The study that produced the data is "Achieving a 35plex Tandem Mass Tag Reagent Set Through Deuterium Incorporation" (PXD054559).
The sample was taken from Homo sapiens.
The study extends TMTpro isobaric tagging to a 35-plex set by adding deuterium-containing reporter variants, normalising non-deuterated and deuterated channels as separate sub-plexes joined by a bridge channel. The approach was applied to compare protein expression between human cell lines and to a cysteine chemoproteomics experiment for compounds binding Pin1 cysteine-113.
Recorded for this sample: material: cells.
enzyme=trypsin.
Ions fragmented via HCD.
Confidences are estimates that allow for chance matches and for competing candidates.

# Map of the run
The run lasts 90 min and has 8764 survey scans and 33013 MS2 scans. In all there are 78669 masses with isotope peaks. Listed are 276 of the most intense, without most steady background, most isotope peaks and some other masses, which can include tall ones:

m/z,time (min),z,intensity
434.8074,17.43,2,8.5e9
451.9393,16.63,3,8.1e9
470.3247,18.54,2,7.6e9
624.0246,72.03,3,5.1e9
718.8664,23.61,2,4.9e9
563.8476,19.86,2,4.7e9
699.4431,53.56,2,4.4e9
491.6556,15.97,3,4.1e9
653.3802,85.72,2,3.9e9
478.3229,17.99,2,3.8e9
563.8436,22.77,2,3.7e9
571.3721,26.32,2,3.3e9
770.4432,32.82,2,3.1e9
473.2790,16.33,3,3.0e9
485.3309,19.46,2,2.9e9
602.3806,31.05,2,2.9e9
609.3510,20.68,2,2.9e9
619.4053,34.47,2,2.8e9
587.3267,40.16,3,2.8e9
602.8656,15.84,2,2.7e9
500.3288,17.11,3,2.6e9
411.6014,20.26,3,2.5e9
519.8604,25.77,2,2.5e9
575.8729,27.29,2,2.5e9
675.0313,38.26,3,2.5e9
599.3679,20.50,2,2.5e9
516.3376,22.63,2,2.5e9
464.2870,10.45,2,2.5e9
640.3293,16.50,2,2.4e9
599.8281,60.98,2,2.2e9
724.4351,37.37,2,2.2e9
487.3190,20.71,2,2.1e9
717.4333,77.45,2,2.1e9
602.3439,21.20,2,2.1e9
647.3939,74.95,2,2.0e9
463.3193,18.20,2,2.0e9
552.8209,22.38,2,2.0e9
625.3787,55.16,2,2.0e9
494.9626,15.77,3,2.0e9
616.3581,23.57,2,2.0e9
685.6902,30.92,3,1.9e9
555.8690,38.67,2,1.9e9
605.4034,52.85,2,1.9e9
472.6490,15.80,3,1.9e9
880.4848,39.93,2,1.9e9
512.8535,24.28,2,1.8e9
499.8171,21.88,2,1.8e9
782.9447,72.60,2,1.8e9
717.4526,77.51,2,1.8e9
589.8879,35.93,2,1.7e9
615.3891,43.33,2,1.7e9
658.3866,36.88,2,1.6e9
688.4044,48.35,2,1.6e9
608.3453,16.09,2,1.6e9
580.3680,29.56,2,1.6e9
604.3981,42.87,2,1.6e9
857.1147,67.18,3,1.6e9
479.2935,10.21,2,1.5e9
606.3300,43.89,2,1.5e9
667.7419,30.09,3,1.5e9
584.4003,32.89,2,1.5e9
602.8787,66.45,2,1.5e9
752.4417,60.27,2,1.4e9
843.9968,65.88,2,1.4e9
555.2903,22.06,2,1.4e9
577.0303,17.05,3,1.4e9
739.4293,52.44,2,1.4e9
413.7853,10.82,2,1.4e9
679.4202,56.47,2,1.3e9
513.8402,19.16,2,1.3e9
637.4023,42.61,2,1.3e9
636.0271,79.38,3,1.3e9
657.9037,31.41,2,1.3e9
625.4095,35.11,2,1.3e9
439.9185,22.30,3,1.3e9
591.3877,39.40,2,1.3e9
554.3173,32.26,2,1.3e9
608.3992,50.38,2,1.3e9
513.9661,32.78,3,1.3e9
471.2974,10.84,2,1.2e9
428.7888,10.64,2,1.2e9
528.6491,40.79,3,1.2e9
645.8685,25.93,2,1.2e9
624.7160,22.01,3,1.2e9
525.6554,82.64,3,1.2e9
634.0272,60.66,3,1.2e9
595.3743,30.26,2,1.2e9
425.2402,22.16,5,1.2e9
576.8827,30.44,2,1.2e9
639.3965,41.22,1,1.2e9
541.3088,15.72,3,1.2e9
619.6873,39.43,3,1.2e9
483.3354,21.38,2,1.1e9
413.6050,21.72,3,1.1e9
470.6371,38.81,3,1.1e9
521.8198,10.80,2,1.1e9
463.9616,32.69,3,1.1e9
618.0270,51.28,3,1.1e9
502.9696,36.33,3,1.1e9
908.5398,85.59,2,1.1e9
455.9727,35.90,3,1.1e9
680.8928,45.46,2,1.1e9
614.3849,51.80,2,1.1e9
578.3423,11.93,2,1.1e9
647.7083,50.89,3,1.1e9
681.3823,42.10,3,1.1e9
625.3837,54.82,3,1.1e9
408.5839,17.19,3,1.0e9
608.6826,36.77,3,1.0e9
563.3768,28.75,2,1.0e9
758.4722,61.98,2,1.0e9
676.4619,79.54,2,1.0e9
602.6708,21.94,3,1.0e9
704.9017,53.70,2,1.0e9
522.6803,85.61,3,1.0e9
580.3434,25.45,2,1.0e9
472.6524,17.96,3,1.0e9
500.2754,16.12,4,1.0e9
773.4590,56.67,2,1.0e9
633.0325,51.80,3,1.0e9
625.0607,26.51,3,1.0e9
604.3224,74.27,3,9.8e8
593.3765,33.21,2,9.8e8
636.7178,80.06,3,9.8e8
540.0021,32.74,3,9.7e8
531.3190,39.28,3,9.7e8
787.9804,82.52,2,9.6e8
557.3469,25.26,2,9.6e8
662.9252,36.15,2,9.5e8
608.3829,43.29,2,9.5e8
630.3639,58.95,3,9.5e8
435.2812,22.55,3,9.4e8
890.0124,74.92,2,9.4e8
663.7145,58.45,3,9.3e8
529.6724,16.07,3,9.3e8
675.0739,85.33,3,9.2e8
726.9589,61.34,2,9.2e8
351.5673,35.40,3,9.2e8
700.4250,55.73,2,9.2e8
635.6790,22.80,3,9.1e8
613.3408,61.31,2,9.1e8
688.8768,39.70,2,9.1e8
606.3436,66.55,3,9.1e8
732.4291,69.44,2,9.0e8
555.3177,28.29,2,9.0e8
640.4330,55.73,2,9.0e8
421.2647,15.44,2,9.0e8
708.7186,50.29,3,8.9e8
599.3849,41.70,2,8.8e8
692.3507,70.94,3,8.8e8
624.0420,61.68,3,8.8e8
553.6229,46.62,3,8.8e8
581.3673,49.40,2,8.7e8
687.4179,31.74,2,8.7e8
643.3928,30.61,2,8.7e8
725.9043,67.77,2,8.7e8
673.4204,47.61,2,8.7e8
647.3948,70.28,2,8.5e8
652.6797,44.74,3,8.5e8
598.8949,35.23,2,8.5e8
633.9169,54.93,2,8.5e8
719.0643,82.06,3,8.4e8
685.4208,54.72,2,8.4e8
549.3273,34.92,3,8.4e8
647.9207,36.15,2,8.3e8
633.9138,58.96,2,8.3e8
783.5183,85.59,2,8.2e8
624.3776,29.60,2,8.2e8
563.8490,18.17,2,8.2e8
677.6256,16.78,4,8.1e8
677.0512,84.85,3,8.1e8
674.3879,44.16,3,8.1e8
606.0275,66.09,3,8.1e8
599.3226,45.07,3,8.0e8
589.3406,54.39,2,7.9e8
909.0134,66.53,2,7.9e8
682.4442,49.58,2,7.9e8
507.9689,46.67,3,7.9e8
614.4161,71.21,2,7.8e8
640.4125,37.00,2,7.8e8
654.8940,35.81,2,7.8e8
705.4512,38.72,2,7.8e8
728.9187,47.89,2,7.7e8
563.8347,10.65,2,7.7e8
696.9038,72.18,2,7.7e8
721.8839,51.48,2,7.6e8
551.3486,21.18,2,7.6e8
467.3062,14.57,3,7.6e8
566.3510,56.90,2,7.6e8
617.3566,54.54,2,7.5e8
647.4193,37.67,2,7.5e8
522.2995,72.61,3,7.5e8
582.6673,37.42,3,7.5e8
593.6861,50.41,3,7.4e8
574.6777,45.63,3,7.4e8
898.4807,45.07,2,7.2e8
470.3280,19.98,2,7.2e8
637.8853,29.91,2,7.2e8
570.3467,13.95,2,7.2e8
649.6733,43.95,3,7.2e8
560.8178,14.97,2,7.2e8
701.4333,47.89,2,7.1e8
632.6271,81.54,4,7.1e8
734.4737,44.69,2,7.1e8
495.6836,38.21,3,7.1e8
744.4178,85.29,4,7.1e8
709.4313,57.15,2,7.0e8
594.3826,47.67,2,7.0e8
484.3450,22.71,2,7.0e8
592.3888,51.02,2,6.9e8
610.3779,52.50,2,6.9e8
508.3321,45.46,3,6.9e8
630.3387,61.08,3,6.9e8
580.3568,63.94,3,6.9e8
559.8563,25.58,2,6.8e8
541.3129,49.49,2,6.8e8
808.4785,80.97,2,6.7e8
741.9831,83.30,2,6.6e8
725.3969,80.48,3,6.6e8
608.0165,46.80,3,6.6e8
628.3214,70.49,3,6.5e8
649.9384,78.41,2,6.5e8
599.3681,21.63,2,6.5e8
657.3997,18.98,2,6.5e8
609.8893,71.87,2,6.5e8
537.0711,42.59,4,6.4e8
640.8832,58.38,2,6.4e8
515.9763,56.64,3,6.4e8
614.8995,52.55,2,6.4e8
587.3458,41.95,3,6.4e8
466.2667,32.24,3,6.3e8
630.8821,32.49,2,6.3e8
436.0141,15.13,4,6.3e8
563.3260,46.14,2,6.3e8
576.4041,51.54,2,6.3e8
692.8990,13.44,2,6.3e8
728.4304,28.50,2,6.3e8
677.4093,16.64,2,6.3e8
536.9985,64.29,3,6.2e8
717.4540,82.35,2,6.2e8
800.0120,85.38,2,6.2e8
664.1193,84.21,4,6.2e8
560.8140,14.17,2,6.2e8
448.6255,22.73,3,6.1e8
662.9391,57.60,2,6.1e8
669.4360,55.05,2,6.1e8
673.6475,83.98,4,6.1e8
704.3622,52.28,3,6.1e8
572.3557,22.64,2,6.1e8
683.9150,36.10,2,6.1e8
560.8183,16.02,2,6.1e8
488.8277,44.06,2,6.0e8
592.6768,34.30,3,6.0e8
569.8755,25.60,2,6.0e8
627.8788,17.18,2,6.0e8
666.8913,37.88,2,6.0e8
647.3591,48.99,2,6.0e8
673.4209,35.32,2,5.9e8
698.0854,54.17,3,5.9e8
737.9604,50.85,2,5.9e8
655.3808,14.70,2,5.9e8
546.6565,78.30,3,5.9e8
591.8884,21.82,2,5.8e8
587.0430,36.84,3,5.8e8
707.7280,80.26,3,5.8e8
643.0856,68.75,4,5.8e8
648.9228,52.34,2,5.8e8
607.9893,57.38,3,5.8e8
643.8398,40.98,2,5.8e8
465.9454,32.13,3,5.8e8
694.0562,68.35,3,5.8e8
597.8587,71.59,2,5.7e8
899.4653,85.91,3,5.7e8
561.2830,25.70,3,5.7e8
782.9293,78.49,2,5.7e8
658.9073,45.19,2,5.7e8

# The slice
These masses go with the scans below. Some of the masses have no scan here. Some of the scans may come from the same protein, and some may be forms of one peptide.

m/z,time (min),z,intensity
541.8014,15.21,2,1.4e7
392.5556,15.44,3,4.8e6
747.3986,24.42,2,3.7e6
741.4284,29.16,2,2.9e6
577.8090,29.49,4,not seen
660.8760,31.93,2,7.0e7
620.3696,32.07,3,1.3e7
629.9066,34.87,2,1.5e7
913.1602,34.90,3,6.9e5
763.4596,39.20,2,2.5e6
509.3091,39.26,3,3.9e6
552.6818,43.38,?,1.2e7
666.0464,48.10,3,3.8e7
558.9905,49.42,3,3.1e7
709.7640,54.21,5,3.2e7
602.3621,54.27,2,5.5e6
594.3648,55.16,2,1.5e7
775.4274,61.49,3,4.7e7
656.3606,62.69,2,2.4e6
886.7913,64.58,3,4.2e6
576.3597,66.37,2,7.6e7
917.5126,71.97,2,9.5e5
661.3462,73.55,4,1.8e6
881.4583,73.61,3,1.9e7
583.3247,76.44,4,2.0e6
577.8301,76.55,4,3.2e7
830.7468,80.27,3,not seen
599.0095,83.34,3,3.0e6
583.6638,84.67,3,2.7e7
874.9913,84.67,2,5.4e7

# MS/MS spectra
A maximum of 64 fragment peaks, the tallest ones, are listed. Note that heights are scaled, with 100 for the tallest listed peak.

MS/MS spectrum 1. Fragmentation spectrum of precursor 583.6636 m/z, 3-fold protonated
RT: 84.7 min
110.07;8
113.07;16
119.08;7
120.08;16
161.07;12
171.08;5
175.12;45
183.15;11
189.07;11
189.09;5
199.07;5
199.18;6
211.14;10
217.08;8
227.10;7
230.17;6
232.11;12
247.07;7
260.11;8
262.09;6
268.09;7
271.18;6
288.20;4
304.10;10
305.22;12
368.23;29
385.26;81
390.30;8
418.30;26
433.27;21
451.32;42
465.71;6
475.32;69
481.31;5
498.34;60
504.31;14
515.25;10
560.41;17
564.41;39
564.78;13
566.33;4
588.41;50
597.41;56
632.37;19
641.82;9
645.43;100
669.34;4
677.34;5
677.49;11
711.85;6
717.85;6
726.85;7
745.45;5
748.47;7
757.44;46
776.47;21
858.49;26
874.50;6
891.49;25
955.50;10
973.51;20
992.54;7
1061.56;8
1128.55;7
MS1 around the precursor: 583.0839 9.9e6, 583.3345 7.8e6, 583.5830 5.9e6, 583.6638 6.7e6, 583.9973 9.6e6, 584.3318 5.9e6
Leading candidate: (tmtpro)-LGIGMDTC(cam)VIPLR
Certainty: 99%
Explained peaks:
internal-GM-CO	161.07
y1	175.12
internal-IP-CO	183.15
internal-GM	189.07
internal-DT-CO	189.09
internal-DT-H2O	199.07
internal-IP	211.14
internal-DT	217.08
internal-C(cam)V-CO	232.11
internal-MD	247.07
internal-C(cam)V	260.11
internal-TC(cam)	262.09
y2-NH3	271.18
y2	288.20
internal-GMD	304.10
cleaved tag	305.22
y3-NH3	368.23
y3	385.26
a1	390.30
b1	418.30
b2	475.32
y4-NH3	481.31
y4	498.34
a3	560.41
b3	588.41
y5	597.41
b4	645.43
a5	748.47
y6	757.44
b5	776.47
y7	858.49
b6	891.49
y8-H2O	955.50
y8	973.51
b7	992.54

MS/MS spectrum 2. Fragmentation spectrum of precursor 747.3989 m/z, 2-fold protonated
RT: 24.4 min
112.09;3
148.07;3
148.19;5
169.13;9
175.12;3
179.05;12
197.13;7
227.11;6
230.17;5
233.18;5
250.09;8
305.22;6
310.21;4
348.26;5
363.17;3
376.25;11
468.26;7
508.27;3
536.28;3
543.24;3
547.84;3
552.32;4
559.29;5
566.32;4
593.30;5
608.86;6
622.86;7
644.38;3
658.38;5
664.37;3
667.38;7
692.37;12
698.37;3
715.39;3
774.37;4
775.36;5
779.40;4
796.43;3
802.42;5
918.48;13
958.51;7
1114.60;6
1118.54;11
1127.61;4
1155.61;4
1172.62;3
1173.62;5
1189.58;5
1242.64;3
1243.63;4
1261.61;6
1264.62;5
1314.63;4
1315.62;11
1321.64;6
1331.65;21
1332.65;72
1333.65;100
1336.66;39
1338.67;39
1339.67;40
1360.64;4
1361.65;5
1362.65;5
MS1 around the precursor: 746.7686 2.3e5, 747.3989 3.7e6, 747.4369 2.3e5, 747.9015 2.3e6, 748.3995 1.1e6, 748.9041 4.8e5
Leading candidate: (tmtpro)-AC(cam)GVSRPVIAC(cam)
Certainty: 99%
Explained peaks:
R-NH3 immonium	112.09
y1	179.05
y2	250.09
cleaved tag	305.22
internal-PVI	310.21
a1	348.26
y3	363.17
b1	376.25
b6++	468.26
b7-NH3++	508.27
b2	536.28
y5	559.29
b8++	566.32
b3	593.30
b9++	622.86
b10++	658.38
a4	664.37
b4	692.37
y6-NH3	698.37
y6	715.39
b5	779.40
y7	802.42
b6-NH3	918.48
y9	958.51
b8-NH3	1114.60
y10	1118.54

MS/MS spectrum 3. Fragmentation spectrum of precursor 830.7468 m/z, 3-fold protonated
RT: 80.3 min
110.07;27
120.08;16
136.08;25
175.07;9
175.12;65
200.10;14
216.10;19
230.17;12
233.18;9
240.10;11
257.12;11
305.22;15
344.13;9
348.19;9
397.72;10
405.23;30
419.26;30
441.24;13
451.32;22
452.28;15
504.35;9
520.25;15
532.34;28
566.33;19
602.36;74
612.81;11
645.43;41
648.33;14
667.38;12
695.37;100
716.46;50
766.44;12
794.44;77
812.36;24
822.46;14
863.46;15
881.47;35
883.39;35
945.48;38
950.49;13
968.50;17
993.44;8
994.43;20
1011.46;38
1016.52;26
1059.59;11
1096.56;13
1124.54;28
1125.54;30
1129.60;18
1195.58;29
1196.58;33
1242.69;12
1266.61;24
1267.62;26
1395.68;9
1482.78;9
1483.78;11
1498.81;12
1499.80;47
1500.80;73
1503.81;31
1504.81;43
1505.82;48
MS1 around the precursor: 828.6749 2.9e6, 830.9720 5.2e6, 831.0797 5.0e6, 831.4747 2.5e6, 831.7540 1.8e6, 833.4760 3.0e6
Leading candidate: (tmtpro)-FNEVSSQQAAIQAYEDMVR
Certainty: 99%
Explained peaks:
F immonium	120.08
Y immonium	136.08
internal-SS	175.07
y1	175.12
internal-QA	200.10
internal-SQ	216.10
internal-QQ	257.12
cleaved tag	305.22
y3	405.23
b1	452.28
y4	520.25
b2	566.33
a3	667.38
b3	695.37
a4	766.44
b4	794.44
y6	812.36
b5-H2O	863.46
b5	881.47
y7	883.39
b6-H2O	950.49
b6	968.50
y8-H2O	993.44
y8-NH3	994.43
y8	1011.46
b7	1096.56
y9	1124.54
y9 13C	1125.54
y10	1195.58
y10 13C	1196.58
y11	1266.61
y11 13C	1267.62

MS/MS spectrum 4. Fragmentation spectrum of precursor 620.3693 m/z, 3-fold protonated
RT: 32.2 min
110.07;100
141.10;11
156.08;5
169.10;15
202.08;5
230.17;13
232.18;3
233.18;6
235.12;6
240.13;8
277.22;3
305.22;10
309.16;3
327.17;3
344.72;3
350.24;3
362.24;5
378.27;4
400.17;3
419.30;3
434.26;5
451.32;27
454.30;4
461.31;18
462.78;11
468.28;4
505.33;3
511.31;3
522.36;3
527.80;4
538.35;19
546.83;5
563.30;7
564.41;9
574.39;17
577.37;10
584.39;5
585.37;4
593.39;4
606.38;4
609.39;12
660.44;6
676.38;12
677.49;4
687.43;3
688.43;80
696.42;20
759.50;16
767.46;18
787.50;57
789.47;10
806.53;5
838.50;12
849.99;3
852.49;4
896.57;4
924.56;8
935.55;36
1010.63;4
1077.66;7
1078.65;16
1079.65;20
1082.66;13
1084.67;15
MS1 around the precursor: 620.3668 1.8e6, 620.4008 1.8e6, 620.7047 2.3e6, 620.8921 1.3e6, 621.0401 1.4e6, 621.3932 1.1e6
Leading candidate: (tmtpro)-GVLNVHPAASASK(tmtpro)
Certainty: 99%
Explained peaks:
H immonium	110.07
internal-PA-CO	141.10
internal-PA	169.10
internal-HP	235.12
internal-PAA	240.13
cleaved tag	305.22
internal-PAAS	327.17
b1	362.24
y1	451.32
b2	461.31
b6++	462.78
y7++	468.28
b7++	511.31
y8-H2O++	527.80
y2	538.35
b8++	546.83
b3	574.39
y3	609.39
a4	660.44
b4	688.43
y4	696.42
a5	759.50
y5	767.46
b5	787.50
y6	838.50
a6	896.57
b6	924.56
y7	935.55

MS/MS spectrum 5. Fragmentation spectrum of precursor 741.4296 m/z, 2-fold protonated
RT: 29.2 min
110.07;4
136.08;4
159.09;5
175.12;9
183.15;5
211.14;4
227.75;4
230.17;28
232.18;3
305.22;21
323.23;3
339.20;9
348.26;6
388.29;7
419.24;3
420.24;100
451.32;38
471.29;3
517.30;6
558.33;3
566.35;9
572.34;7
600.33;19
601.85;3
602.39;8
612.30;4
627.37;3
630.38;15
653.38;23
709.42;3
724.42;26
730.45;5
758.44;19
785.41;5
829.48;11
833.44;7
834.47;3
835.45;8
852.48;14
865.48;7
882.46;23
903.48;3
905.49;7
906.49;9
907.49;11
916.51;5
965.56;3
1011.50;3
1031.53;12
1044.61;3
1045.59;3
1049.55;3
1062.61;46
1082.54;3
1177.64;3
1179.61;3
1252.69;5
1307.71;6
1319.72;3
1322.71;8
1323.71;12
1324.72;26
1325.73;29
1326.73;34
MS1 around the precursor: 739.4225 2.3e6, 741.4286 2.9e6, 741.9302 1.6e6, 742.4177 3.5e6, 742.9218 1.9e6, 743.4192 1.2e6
Leading candidate: (tmtpro)-DPLQASDK(tmtpro)
Certainty: 99%
Explained peaks:
internal-PL-CO	183.15
internal-PL	211.14
cleaved tag	305.22
internal-PLQ	339.20
b1	420.24
y1	451.32
b2	517.30
y2	566.35
a3	602.39
internal-PLQASD	612.30
b3	630.38
y3	653.38
y4	724.42
a4	730.45
b4	758.44
b5	829.48
y5-H2O	834.47
y5-NH3	835.45
y5	852.48
b6	916.51
y6	965.56
b7	1031.53
y7-H2O	1044.61
y7-NH3	1045.59
y7	1062.61

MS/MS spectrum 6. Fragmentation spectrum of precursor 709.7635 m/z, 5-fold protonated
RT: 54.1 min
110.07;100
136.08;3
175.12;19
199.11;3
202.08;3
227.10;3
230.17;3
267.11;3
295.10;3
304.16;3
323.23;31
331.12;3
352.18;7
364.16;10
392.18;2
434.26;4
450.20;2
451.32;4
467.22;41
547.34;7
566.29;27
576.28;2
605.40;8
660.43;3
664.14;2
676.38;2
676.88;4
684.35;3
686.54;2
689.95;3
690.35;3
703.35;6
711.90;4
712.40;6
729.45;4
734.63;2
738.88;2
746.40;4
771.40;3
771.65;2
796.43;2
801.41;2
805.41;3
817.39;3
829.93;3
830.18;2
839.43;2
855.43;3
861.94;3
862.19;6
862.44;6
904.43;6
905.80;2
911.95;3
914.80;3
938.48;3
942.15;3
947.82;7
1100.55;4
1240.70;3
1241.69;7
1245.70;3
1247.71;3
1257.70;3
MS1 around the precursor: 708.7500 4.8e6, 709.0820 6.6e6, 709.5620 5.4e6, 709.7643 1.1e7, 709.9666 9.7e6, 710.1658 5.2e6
Leading candidate: not identified

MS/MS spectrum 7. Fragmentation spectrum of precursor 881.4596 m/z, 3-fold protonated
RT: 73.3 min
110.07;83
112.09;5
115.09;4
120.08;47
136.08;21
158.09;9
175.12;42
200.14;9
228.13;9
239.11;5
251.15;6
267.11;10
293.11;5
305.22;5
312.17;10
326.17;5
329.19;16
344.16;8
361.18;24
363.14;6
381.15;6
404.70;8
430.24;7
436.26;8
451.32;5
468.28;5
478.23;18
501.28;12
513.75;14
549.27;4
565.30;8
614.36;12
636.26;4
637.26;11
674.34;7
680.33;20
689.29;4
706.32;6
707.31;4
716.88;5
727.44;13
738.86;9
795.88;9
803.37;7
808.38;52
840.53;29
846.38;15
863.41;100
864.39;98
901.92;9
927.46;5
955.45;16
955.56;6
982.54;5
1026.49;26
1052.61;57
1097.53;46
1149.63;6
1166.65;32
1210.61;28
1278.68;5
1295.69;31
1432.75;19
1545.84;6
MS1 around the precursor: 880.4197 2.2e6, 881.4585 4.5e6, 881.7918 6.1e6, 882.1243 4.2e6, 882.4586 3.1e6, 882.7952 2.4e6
Leading candidate: (tmtpro)-MEDQFAALHENPDIIIATPGR
Certainty: 99%
Explained peaks:
H immonium	110.07
R-NH3 immonium	112.09
F immonium	120.08
y1-NH3	158.09
y1	175.12
internal-HE-CO	239.11
internal-LH	251.15
internal-HE	267.11
cleaved tag	305.22
y3-NH3	312.17
internal-PDI	326.17
y3	329.19
internal-HEN-H2O	363.14
internal-HEN	381.15
y4	430.24
b1	436.26
y5	501.28
b2	565.30
y6	614.36
b9++	674.34
b3	680.33
y13++	716.88
y7	727.44
b10++	738.86
b11++	795.88
b4	808.38
y8	840.53
b13++	901.92
a5	927.46
b5	955.45
y9	955.56
b6	1026.49
y10	1052.61
b7	1097.53
y11-NH3	1149.63
y11	1166.65
b8	1210.61
y12	1295.69
y13	1432.75
y14	1545.84

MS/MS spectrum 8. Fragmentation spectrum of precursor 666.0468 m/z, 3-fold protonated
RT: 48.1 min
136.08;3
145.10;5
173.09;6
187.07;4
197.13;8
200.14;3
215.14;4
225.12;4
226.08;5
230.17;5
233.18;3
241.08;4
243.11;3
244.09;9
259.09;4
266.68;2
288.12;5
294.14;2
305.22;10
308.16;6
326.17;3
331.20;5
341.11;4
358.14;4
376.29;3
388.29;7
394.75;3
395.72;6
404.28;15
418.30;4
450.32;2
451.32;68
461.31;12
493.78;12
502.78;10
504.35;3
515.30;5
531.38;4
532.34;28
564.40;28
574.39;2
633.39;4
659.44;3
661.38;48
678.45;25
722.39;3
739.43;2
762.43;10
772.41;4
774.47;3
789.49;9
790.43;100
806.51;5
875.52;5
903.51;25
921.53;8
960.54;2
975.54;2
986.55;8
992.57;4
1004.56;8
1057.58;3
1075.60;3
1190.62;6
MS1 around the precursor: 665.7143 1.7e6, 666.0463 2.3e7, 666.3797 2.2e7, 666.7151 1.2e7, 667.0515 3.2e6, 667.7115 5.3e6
Leading candidate: (tmtpro)-VGAEELTADQNLK(tmtpro)
Certainty: 99%
Explained peaks:
internal-TA-CO	145.10
internal-TA	173.09
internal-AD	187.07
internal-LT-H2O	197.13
internal-LT	215.14
internal-EE-H2O	241.08
internal-QN	243.11
internal-DQ	244.09
internal-EE	259.09
internal-TAD	288.12
cleaved tag	305.22
internal-DQN	358.14
a1	376.29
b1	404.28
y1	451.32
b2	461.31
a3	504.35
b3	532.34
y2	564.40
a4	633.39
b4	661.38
y3	678.45
a5	762.43
b5-H2O	772.41
b5	790.43
y4	806.51
a6	875.52
b6	903.51
y5	921.53
y6-NH3	975.54
b7-H2O	986.55
y6	992.57
b7	1004.56
b8-H2O	1057.58
b8	1075.60
b9	1190.62

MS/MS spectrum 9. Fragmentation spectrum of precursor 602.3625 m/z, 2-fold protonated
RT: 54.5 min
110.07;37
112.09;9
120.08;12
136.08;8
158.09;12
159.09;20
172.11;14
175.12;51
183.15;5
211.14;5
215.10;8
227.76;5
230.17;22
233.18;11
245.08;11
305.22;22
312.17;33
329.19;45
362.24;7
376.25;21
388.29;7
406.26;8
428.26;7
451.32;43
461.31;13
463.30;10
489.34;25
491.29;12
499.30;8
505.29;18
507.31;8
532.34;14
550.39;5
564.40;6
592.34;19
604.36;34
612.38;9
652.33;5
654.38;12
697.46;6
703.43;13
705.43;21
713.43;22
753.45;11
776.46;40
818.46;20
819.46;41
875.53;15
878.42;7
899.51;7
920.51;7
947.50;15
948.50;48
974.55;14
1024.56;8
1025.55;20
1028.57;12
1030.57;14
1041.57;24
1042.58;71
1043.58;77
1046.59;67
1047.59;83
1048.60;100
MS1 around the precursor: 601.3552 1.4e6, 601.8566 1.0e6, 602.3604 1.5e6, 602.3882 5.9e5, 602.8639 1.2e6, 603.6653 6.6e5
Leading candidate: (tmtpro)-WTLAVPGR
Certainty: 99%
Explained peaks:
R-NH3 immonium	112.09
y1-NH3	158.09
W immonium	159.09
y1	175.12
cleaved tag	305.22
y3-NH3	312.17
y3	329.19
y4	428.26
a1	463.30
b1	491.29
y5	499.30
b2	592.34
y6	612.38
b3	705.43
y7	713.43
b4	776.46
b5	875.53

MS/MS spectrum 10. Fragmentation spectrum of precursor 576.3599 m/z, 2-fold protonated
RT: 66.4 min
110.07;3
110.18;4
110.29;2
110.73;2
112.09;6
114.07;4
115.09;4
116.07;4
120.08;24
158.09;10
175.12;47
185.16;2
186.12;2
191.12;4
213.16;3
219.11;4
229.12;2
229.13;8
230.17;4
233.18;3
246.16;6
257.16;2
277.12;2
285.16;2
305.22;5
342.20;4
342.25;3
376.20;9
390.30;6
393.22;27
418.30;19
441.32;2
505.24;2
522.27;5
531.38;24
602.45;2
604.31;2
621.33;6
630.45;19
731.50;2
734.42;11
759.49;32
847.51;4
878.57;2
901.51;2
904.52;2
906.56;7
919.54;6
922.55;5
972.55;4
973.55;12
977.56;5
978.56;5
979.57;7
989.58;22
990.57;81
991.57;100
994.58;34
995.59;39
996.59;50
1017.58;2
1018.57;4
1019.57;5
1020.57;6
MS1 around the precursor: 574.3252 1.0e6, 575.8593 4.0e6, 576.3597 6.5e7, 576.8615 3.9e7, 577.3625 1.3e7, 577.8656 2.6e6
Leading candidate: (tmtpro)-LLVEFAR
Certainty: 99%
Explained peaks:
R-NH3 immonium	112.09
F immonium	120.08
y1-NH3	158.09
y1	175.12
y2-NH3	229.13
y2	246.16
cleaved tag	305.22
internal-LVE	342.20
y3-NH3	376.20
a1	390.30
y3	393.22
b1	418.30
y4-NH3	505.24
y4	522.27
b2	531.38
a3	602.45
y5-NH3	604.31
y5	621.33
b3	630.45
a4	731.50
y6	734.42
b4	759.49
a5	878.57
b5	906.56

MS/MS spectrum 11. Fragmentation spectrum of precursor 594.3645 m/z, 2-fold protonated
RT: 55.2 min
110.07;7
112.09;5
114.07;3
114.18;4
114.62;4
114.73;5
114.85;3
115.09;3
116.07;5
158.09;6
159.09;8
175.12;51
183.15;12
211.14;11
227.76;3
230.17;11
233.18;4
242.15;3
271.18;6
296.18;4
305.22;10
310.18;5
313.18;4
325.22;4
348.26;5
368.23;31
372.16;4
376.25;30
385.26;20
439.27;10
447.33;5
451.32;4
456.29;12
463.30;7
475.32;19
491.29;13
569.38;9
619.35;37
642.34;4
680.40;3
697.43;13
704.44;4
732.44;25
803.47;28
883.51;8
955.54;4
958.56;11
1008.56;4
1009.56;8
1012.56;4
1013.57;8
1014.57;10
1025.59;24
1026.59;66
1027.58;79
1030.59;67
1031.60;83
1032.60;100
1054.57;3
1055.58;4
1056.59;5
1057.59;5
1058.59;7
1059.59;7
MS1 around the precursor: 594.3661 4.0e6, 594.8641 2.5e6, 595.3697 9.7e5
Leading candidate: (tmtpro)-WQLAPLR
Certainty: 98%
Explained peaks:
R-NH3 immonium	112.09
y1-NH3	158.09
W immonium	159.09
y1	175.12
y2-NH3	271.18
cleaved tag	305.22
internal-QLA	313.18
y3-NH3	368.23
y3	385.26
y4-NH3	439.27
y4	456.29
a1	463.30
b1	491.29
y5	569.38
b2	619.35
y6-NH3	680.40
y6	697.43
a3	704.44
b3	732.44
b4	803.47

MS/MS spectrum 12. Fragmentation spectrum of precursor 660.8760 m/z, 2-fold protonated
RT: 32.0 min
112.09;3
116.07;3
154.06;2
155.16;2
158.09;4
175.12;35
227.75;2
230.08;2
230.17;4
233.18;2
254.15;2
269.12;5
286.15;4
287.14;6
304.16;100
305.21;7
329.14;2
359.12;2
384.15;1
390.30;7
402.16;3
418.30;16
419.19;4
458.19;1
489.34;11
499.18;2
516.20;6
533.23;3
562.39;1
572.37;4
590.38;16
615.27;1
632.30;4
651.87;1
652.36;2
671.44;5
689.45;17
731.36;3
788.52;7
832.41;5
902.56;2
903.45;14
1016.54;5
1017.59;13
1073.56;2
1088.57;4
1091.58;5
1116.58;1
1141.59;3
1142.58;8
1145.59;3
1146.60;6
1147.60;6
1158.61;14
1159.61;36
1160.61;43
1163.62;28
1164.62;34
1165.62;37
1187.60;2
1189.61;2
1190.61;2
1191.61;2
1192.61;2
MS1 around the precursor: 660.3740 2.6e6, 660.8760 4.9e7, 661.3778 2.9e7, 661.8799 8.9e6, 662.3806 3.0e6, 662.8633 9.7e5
Leading candidate: (tmtpro)-LATVVNDER
Certainty: 99%
Explained peaks:
R-NH3 immonium	112.09
y1-NH3	158.09
y1	175.12
internal-ND	230.08
y2-H2O	286.15
y2-NH3	287.14
y2	304.16
cleaved tag	305.21
internal-VND	329.14
internal-NDE	359.12
a1	390.30
y3-NH3	402.16
b1	418.30
y3	419.19
internal-VNDE	458.19
b2	489.34
y4-NH3	516.20
y4	533.23
a3	562.39
b3-H2O	572.37
b3	590.38
y5-NH3	615.27
y5	632.30
parent-H2O++	651.87
parent-NH3++	652.36
b4-H2O	671.44
b4	689.45
y6	731.36
b5	788.52
y7	832.41
b6	902.56
y8	903.45
b7	1017.59

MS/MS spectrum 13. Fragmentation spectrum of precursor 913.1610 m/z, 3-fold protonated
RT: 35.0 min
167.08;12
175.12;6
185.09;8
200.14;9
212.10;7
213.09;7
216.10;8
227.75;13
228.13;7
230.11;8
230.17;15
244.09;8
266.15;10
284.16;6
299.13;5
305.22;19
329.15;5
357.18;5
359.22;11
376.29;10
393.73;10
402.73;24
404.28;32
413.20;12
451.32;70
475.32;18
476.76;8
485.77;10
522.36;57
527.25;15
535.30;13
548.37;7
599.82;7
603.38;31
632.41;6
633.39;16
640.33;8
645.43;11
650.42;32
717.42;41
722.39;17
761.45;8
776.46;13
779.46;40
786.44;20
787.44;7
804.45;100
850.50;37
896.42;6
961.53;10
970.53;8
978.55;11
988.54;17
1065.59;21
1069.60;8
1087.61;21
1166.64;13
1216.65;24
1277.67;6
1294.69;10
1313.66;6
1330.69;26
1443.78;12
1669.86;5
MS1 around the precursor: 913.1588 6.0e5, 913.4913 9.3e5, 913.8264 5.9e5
Leading candidate: (tmtpro)-VAQNSPSVENIQTSQAEQAK(tmtpro)
Certainty: 99%
Explained peaks:
internal-SP-H2O	167.08
internal-SP	185.09
internal-NI-CO	200.14
internal-QT-H2O	212.10
internal-SQ	216.10
internal-NI	228.13
internal-QT	230.11
internal-EN	244.09
internal-PSV-H2O	266.15
internal-PSV	284.16
internal-NSP	299.13
cleaved tag	305.22
internal-QAE	329.15
internal-ENI	357.18
a1	376.29
b1	404.28
internal-PSVE	413.20
y1	451.32
b2	475.32
y2	522.36
internal-PSVEN	527.25
b3	603.38
y3-H2O	632.41
y3-NH3	633.39
internal-PSVENI	640.33
y3	650.42
b4	717.42
y4-H2O	761.45
a5	776.46
y4	779.46
b5-H2O	786.44
b5-NH3	787.44
b5	804.45
y5	850.50
y6-NH3	961.53
b7-H2O	970.53
y6	978.55
b7	988.54
y7	1065.59
b8-H2O	1069.60
b8	1087.61
y8	1166.64
b9	1216.65
y9-NH3	1277.67
y9	1294.69
b10-NH3	1313.66
b10	1330.69
b11	1443.78

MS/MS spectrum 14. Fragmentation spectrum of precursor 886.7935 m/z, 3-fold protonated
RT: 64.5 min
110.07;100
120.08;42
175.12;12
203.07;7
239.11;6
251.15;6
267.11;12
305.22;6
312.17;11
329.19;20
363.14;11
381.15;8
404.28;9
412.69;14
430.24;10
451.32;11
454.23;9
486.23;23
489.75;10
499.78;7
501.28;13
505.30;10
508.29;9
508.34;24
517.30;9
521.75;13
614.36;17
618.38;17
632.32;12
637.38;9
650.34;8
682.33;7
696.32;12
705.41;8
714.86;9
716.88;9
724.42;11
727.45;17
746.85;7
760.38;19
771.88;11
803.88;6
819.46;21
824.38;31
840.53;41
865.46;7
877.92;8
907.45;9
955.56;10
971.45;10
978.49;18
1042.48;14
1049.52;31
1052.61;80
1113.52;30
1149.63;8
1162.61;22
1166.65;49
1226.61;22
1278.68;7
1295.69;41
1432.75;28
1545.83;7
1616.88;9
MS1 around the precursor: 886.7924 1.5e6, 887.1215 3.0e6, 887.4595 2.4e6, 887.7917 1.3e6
Compared with scan 7, this peptide measures about 16.00 Da heavier. The peaks in common include that scan's y8, y9, y10, y11, y12, y13, y13++ and y14. Shifted by that mass: that scan's b3 to 696.32, b4 to 824.38, b5 to 971.45, b6 to 1042.48, b7 to 1113.52.
Leading candidate: (tmtpro)-M(ox)EDQFAALHENPDIIIATPGR
Certainty: 99%
Explained peaks:
H immonium	110.07
F immonium	120.08
y1	175.12
internal-HE-CO	239.11
internal-LH	251.15
internal-HE	267.11
cleaved tag	305.22
y3-NH3	312.17
y3	329.19
internal-HEN-H2O	363.14
internal-HEN	381.15
y4	430.24
y5	501.28
b2-CH4SO	517.30
y6	614.36
b3-CH4SO	632.32
b9++	682.33
b3	696.32
y13++	716.88
y7	727.45
b10++	746.85
b4-CH4SO	760.38
b11++	803.88
b4	824.38
y8	840.53
parent-CH4SO+++	865.46
b5-CH4SO	907.45
y9	955.56
b5	971.45
b6-CH4SO	978.49
b6	1042.48
b7-CH4SO	1049.52
y10	1052.61
b7	1113.52
y11-NH3	1149.63
b8-CH4SO	1162.61
y11	1166.65
b8	1226.61
y12	1295.69
y13	1432.75
y14	1545.83
y15	1616.88
Probable co-eluting peptide: (tmtpro)-EALSNLTALTSDSDTDSSSDSDSDTSEGK(tmtpro), charge 4, m/z 886.67; its peaks: y1 451.32, b2 505.30, y2 508.34, b3 618.38, y3 637.38, b4 705.41, y4 724.42, b5 819.46

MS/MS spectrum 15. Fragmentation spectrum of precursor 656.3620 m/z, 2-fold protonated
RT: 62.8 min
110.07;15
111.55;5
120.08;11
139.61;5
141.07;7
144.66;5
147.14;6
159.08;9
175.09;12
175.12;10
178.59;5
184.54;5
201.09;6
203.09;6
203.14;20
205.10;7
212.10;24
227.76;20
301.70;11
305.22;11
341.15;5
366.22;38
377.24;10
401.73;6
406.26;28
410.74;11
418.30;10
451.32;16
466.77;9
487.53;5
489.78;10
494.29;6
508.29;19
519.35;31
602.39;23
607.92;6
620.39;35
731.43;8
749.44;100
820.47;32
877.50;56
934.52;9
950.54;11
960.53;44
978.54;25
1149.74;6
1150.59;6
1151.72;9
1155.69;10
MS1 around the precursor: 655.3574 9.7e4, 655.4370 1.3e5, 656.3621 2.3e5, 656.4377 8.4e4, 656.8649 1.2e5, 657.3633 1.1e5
Leading candidate: (tmtpro)-TLTEAGTMAL
Certainty: 99%
Explained peaks:
internal-GT-H2O	141.07
internal-GT	159.08
internal-MA-CO	175.09
internal-EA	201.09
internal-MA	203.09
y2	203.14
cleaved tag	305.22
b1	406.26
b2	519.35
b3-H2O	602.39
b3	620.39
b4-H2O	731.43
b4	749.44
b5	820.47
b6	877.50
b7-H2O	960.53
b7	978.54

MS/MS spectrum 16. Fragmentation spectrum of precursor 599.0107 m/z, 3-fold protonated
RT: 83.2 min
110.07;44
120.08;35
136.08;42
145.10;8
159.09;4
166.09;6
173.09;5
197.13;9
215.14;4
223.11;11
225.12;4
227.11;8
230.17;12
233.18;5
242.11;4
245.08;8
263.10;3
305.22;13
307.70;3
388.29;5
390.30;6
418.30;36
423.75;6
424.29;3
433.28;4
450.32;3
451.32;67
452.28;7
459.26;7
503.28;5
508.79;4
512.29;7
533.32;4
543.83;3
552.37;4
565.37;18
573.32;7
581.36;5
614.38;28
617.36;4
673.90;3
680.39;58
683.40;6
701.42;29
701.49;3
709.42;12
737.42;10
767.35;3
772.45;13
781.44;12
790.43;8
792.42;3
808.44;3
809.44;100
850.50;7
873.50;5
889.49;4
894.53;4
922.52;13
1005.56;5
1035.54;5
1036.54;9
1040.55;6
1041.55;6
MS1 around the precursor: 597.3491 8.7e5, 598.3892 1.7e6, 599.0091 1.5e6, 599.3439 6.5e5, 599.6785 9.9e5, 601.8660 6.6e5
Leading candidate: (tmtpro)-LFDELTASYK(tmtpro)
Certainty: 99%
Explained peaks:
F immonium	120.08
Y immonium	136.08
internal-TA-CO	145.10
internal-TA	173.09
internal-LT-H2O	197.13
internal-LT	215.14
internal-DE	245.08
internal-FD	263.10
cleaved tag	305.22
y2++	307.70
a1	390.30
b1	418.30
y1	451.32
b2	565.37
y2	614.38
b3	680.39
y3-H2O	683.40
y3	701.42
y4	772.45
a4	781.44
b4	809.44
y5	873.50
a5	894.53
b5	922.52
b6-H2O	1005.56

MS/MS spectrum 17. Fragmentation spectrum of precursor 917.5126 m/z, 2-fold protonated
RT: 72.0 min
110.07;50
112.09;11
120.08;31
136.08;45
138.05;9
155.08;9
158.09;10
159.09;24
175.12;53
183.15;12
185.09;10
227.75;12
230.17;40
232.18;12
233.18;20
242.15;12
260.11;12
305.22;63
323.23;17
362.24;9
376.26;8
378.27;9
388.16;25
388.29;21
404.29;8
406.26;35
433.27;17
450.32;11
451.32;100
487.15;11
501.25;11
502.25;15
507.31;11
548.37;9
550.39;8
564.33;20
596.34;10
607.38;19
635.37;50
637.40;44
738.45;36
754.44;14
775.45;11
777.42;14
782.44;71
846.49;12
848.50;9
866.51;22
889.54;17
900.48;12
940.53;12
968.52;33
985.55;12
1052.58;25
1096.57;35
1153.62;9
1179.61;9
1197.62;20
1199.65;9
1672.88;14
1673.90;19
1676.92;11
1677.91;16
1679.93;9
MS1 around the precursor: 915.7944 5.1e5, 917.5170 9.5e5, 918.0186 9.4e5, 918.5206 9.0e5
Leading candidate: (tmtpro)-TTGAFWQTWK(tmtpro)
Certainty: 99%
Explained peaks:
F immonium	120.08
W immonium	159.09
cleaved tag	305.22
a1	378.27
b1	406.26
y1	451.32
b2	507.31
b3	564.33
a4	607.38
b4	635.37
y2	637.40
y3	738.45
a5	754.44
b5	782.44
y4-H2O	848.50
y4	866.51
a6	940.53
b6	968.52
y5	1052.58
b7	1096.57
b8-H2O	1179.61
b8	1197.62
y6	1199.65

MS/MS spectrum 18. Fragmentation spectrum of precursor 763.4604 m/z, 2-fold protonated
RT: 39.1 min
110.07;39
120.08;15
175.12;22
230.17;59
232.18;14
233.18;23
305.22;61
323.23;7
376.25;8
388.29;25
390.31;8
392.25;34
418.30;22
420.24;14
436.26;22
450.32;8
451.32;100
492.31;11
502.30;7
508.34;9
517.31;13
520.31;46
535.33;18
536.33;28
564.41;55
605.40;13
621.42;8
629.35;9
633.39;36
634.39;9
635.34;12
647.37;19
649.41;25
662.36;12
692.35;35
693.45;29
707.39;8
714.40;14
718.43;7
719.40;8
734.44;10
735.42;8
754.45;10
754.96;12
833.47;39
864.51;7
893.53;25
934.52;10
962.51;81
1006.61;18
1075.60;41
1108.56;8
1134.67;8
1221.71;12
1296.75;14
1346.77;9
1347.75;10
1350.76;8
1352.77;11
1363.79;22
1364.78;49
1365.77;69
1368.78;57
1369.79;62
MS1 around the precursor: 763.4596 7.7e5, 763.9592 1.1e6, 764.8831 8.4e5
Leading candidate: (tmtpro)-SQLEAEIK(tmtpro)
Certainty: 98%
Explained peaks:
cleaved tag	305.22
b1	392.25
y1	451.32
a2	492.31
b2-H2O	502.30
b2	520.31
y2	564.41
a3	605.40
b3	633.39
y3	693.45
parent-H2O++	754.45
parent-H2O++ 13C	754.96
b5	833.47
y5	893.53
a6	934.52
b6	962.51
y6	1006.61
b7	1075.60
y7	1134.67

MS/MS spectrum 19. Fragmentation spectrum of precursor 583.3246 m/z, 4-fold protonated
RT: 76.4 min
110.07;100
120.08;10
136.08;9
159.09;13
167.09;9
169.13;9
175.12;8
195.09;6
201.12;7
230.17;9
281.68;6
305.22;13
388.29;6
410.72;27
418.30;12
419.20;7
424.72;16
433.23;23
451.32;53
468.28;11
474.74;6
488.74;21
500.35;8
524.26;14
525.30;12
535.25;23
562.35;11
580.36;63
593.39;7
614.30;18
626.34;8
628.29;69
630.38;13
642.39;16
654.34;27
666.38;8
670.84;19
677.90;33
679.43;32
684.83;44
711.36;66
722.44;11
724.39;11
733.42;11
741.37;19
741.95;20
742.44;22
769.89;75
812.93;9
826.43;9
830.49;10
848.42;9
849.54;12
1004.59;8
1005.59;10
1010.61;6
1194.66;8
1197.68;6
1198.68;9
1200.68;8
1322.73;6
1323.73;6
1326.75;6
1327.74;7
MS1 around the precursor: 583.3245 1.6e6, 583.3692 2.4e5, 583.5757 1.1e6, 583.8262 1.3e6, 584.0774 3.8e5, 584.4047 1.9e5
Leading candidate: unidentified

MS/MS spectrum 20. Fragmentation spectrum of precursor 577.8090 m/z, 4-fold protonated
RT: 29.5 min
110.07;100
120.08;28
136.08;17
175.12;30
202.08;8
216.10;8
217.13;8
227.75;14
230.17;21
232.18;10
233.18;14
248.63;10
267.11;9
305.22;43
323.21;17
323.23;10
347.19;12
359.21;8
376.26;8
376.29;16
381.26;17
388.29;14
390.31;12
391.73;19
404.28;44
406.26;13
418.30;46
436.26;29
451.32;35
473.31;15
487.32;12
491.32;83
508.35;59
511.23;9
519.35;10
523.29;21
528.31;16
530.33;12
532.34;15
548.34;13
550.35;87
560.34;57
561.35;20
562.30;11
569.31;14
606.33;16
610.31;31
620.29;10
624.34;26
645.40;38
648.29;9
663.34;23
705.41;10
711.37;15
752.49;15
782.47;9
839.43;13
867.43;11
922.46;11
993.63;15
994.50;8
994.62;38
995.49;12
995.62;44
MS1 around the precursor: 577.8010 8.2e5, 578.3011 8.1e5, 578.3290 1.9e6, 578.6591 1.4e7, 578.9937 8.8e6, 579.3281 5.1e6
Leading candidate: (tmtpro)-MSTSQNSIPFEHHGK(tmtpro)
Certainty: 99%
Explained peaks:
H immonium	110.07
F immonium	120.08
cleaved tag	305.22
y3++	323.21
y4++	391.73
b1	436.26
y1	451.32
y2-NH3	491.32
y2	508.35
internal-PFEH	511.23
b2	523.29
y12+++	562.30
y7-H2O++	569.31
b3-H2O	606.33
b3	624.34
y3	645.40
b4	711.37
y4	782.47
b5	839.43

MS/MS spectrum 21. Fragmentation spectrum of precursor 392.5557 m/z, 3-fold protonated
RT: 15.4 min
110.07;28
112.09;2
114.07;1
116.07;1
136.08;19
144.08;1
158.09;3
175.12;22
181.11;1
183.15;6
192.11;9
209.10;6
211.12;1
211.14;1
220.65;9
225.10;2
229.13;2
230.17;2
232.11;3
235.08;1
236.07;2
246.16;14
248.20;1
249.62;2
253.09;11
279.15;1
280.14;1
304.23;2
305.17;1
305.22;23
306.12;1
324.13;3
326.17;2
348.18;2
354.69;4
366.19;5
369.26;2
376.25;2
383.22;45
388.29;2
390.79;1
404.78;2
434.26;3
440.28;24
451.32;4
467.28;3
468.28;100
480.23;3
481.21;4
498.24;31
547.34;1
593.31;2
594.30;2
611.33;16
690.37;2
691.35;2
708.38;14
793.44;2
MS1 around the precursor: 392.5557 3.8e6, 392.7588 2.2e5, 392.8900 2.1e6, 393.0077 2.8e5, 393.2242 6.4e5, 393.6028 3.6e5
Leading candidate: (tmtpro)-YPLDHAR
Certainty: 99%
Explained peaks:
H immonium	110.07
R-NH3 immonium	112.09
Y immonium	136.08
y1-NH3	158.09
y1	175.12
internal-HA-CO	181.11
internal-PL-CO	183.15
y3++	192.11
internal-HA	209.10
internal-PL	211.14
internal-DH-CO	225.10
y2-NH3	229.13
y2	246.16
y4++	249.62
internal-DH	253.09
cleaved tag	305.22
internal-DHA	324.13
internal-PLD	326.17
y6++	354.69
y3-NH3	366.19
y3	383.22
a1	440.28
b1	468.28
y4-H2O	480.23
y4-NH3	481.21
y4	498.24
y5-H2O	593.31
y5-NH3	594.30
y5	611.33
y6-H2O	690.37
y6-NH3	691.35
y6	708.38
b4	793.44

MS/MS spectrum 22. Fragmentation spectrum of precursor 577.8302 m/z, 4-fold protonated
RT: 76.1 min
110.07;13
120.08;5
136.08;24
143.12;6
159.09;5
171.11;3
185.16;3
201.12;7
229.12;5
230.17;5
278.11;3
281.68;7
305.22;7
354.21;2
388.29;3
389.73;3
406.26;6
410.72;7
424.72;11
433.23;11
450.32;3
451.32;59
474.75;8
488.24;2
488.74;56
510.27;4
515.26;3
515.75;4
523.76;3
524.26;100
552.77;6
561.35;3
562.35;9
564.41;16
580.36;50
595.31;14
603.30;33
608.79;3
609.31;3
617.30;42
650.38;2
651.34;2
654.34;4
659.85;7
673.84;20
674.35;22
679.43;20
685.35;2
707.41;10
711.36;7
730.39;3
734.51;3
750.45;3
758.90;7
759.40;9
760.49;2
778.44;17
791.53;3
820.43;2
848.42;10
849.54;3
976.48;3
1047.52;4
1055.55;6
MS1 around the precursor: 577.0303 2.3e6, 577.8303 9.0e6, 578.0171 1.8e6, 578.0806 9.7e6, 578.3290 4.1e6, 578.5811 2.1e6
Leading candidate: (tmtpro)-YGEGHQAWIIGIVEK(tmtpro)
Certainty: 99%
Explained peaks:
H immonium	110.07
Y immonium	136.08
internal-IG-CO	143.12
W immonium	159.09
internal-IG	171.11
internal-VE-CO	201.12
internal-VE	229.12
y2-H2O++	281.68
cleaved tag	305.22
b5++	424.72
y1	451.32
b6++	488.74
b7-H2O++	515.26
b7-NH3++	515.75
b7++	524.26
y2-H2O	562.35
y2	580.36
b8-NH3++	608.79
b8++	617.30
b3	654.34
b9++	673.84
b9++ 13C	674.35
y3	679.43
b4	711.36
b10++	730.39
b11++	758.90
b11++ 13C	759.40
a5	820.43
b5	848.42
y5	849.54
b6	976.48
b7	1047.52

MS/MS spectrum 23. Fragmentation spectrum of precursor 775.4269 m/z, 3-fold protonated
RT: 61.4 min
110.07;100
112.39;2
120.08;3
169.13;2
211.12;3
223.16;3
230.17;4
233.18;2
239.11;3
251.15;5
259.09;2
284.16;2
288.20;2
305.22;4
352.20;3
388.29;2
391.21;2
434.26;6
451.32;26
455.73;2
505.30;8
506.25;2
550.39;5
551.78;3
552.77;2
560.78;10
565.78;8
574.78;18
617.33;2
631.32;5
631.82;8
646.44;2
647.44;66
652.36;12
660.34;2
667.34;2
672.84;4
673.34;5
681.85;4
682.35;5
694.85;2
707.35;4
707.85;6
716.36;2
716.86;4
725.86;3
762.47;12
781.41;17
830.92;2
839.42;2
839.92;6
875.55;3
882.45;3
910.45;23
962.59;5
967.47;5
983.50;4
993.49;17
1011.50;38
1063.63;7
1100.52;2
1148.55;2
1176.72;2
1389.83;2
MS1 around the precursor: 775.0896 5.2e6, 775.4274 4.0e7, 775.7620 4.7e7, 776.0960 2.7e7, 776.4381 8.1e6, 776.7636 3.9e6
Leading candidate: (tmtpro)-EAFEETHLTSLDPVK(tmtpro)
Certainty: 99%
Explained peaks:
H immonium	110.07
F immonium	120.08
internal-TH-CO	211.12
internal-HL-CO	223.16
internal-TH	239.11
internal-HL	251.15
internal-EE	259.09
cleaved tag	305.22
internal-THL	352.20
b1	434.26
y1	451.32
b2	505.30
y2	550.39
b7-H2O++	565.78
b7++	574.78
b8++	631.32
b8++ 13C	631.82
y3	647.44
b3	652.36
b9-H2O++	672.84
b9-H2O++ 13C	673.34
b9++	681.85
b9++ 13C	682.35
b10-H2O++	716.36
y4	762.47
b4	781.41
b12++	839.42
y5	875.55
a5	882.45
b5	910.45
y6	962.59
a6	983.50
b6-H2O	993.49
b6	1011.50
y7	1063.63
b7	1148.55
y8	1176.72

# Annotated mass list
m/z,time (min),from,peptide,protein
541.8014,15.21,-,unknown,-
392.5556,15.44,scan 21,(tmtpro)-YPLDHAR,NEMF
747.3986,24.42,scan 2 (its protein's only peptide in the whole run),(tmtpro)-AC(cam)GVSRPVIAC(cam),SNU13 (rests on one peptide)
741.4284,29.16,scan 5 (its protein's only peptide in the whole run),(tmtpro)-DPLQASDK(tmtpro),ADGRL3 (rests on one peptide)
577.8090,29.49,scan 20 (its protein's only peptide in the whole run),(tmtpro)-MSTSQNSIPFEHHGK(tmtpro),CSNK1D (rests on one peptide)
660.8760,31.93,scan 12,(tmtpro)-LATVVNDER,XAB2
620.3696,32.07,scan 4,(tmtpro)-GVLNVHPAASASK(tmtpro),PHF3
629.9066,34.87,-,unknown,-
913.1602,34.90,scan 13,(tmtpro)-VAQNSPSVENIQTSQAEQAK(tmtpro),PHF3
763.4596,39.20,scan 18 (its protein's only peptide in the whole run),(tmtpro)-SQLEAEIK(tmtpro),KIF14 (rests on one peptide)
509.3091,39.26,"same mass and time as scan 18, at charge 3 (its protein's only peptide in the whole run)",(tmtpro)-SQLEAEIK(tmtpro),KIF14 (rests on one peptide)
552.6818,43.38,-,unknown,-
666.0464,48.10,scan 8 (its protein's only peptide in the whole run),(tmtpro)-VGAEELTADQNLK(tmtpro),RRP1 (rests on one peptide)
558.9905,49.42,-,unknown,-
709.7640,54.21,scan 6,unknown,-
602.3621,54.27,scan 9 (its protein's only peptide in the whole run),(tmtpro)-WTLAVPGR,GNB1L (rests on one peptide)
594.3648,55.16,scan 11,(tmtpro)-WQLAPLR,PHF3
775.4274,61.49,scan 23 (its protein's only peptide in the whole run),(tmtpro)-EAFEETHLTSLDPVK(tmtpro),PNPO (rests on one peptide)
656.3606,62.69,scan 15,(tmtpro)-TLTEAGTMAL,NEMF
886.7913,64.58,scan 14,(tmtpro)-M(ox)EDQFAALHENPDIIIATPGR,DDX54
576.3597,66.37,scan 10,(tmtpro)-LLVEFAR,DDX54
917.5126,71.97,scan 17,(tmtpro)-TTGAFWQTWK(tmtpro),XAB2
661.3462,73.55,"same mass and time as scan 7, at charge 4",(tmtpro)-MEDQFAALHENPDIIIATPGR,DDX54
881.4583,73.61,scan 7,(tmtpro)-MEDQFAALHENPDIIIATPGR,DDX54
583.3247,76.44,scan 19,unknown,-
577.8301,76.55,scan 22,(tmtpro)-YGEGHQAWIIGIVEK(tmtpro),SEPHS1
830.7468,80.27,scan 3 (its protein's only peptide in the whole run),(tmtpro)-FNEVSSQQAAIQAYEDMVR,AIFM2 (rests on one peptide)
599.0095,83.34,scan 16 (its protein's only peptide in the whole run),(tmtpro)-LFDELTASYK(tmtpro),PPP2R5B (rests on one peptide)
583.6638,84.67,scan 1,(tmtpro)-LGIGMDTC(cam)VIPLR,SEPHS1
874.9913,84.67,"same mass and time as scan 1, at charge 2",(tmtpro)-LGIGMDTC(cam)VIPLR,SEPHS1

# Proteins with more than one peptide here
- Scans 1 and 22: 2 peptides of Selenide, water dikinase 1 (SEPHS1, P49903). These scans cover residues 64-76 and 345-359 of its 392 residues.
- Scans 4, 11 and 13: 3 peptides of PHD finger protein 3 (PHF3, Q92576). These scans cover residues 851-857, 909-921 and 1718-1737 of its 2039 residues.
- Scans 7, 10 and 14: 2 peptides of ATP-dependent RNA helicase DDX54 (DDX54, Q8TDD1). These scans cover residues 206-226 and 284-290 of its 881 residues.
- Scans 12 and 17: 2 peptides of Pre-mRNA-splicing factor SYF1 (XAB2, Q9HCS7). These scans cover residues 200-208 and 699-708 of its 855 residues.
- Scans 15 and 21: 2 peptides of Ribosome quality control complex subunit NEMF (NEMF, O60524). These scans cover residues 153-159 and 589-598 of its 1076 residues.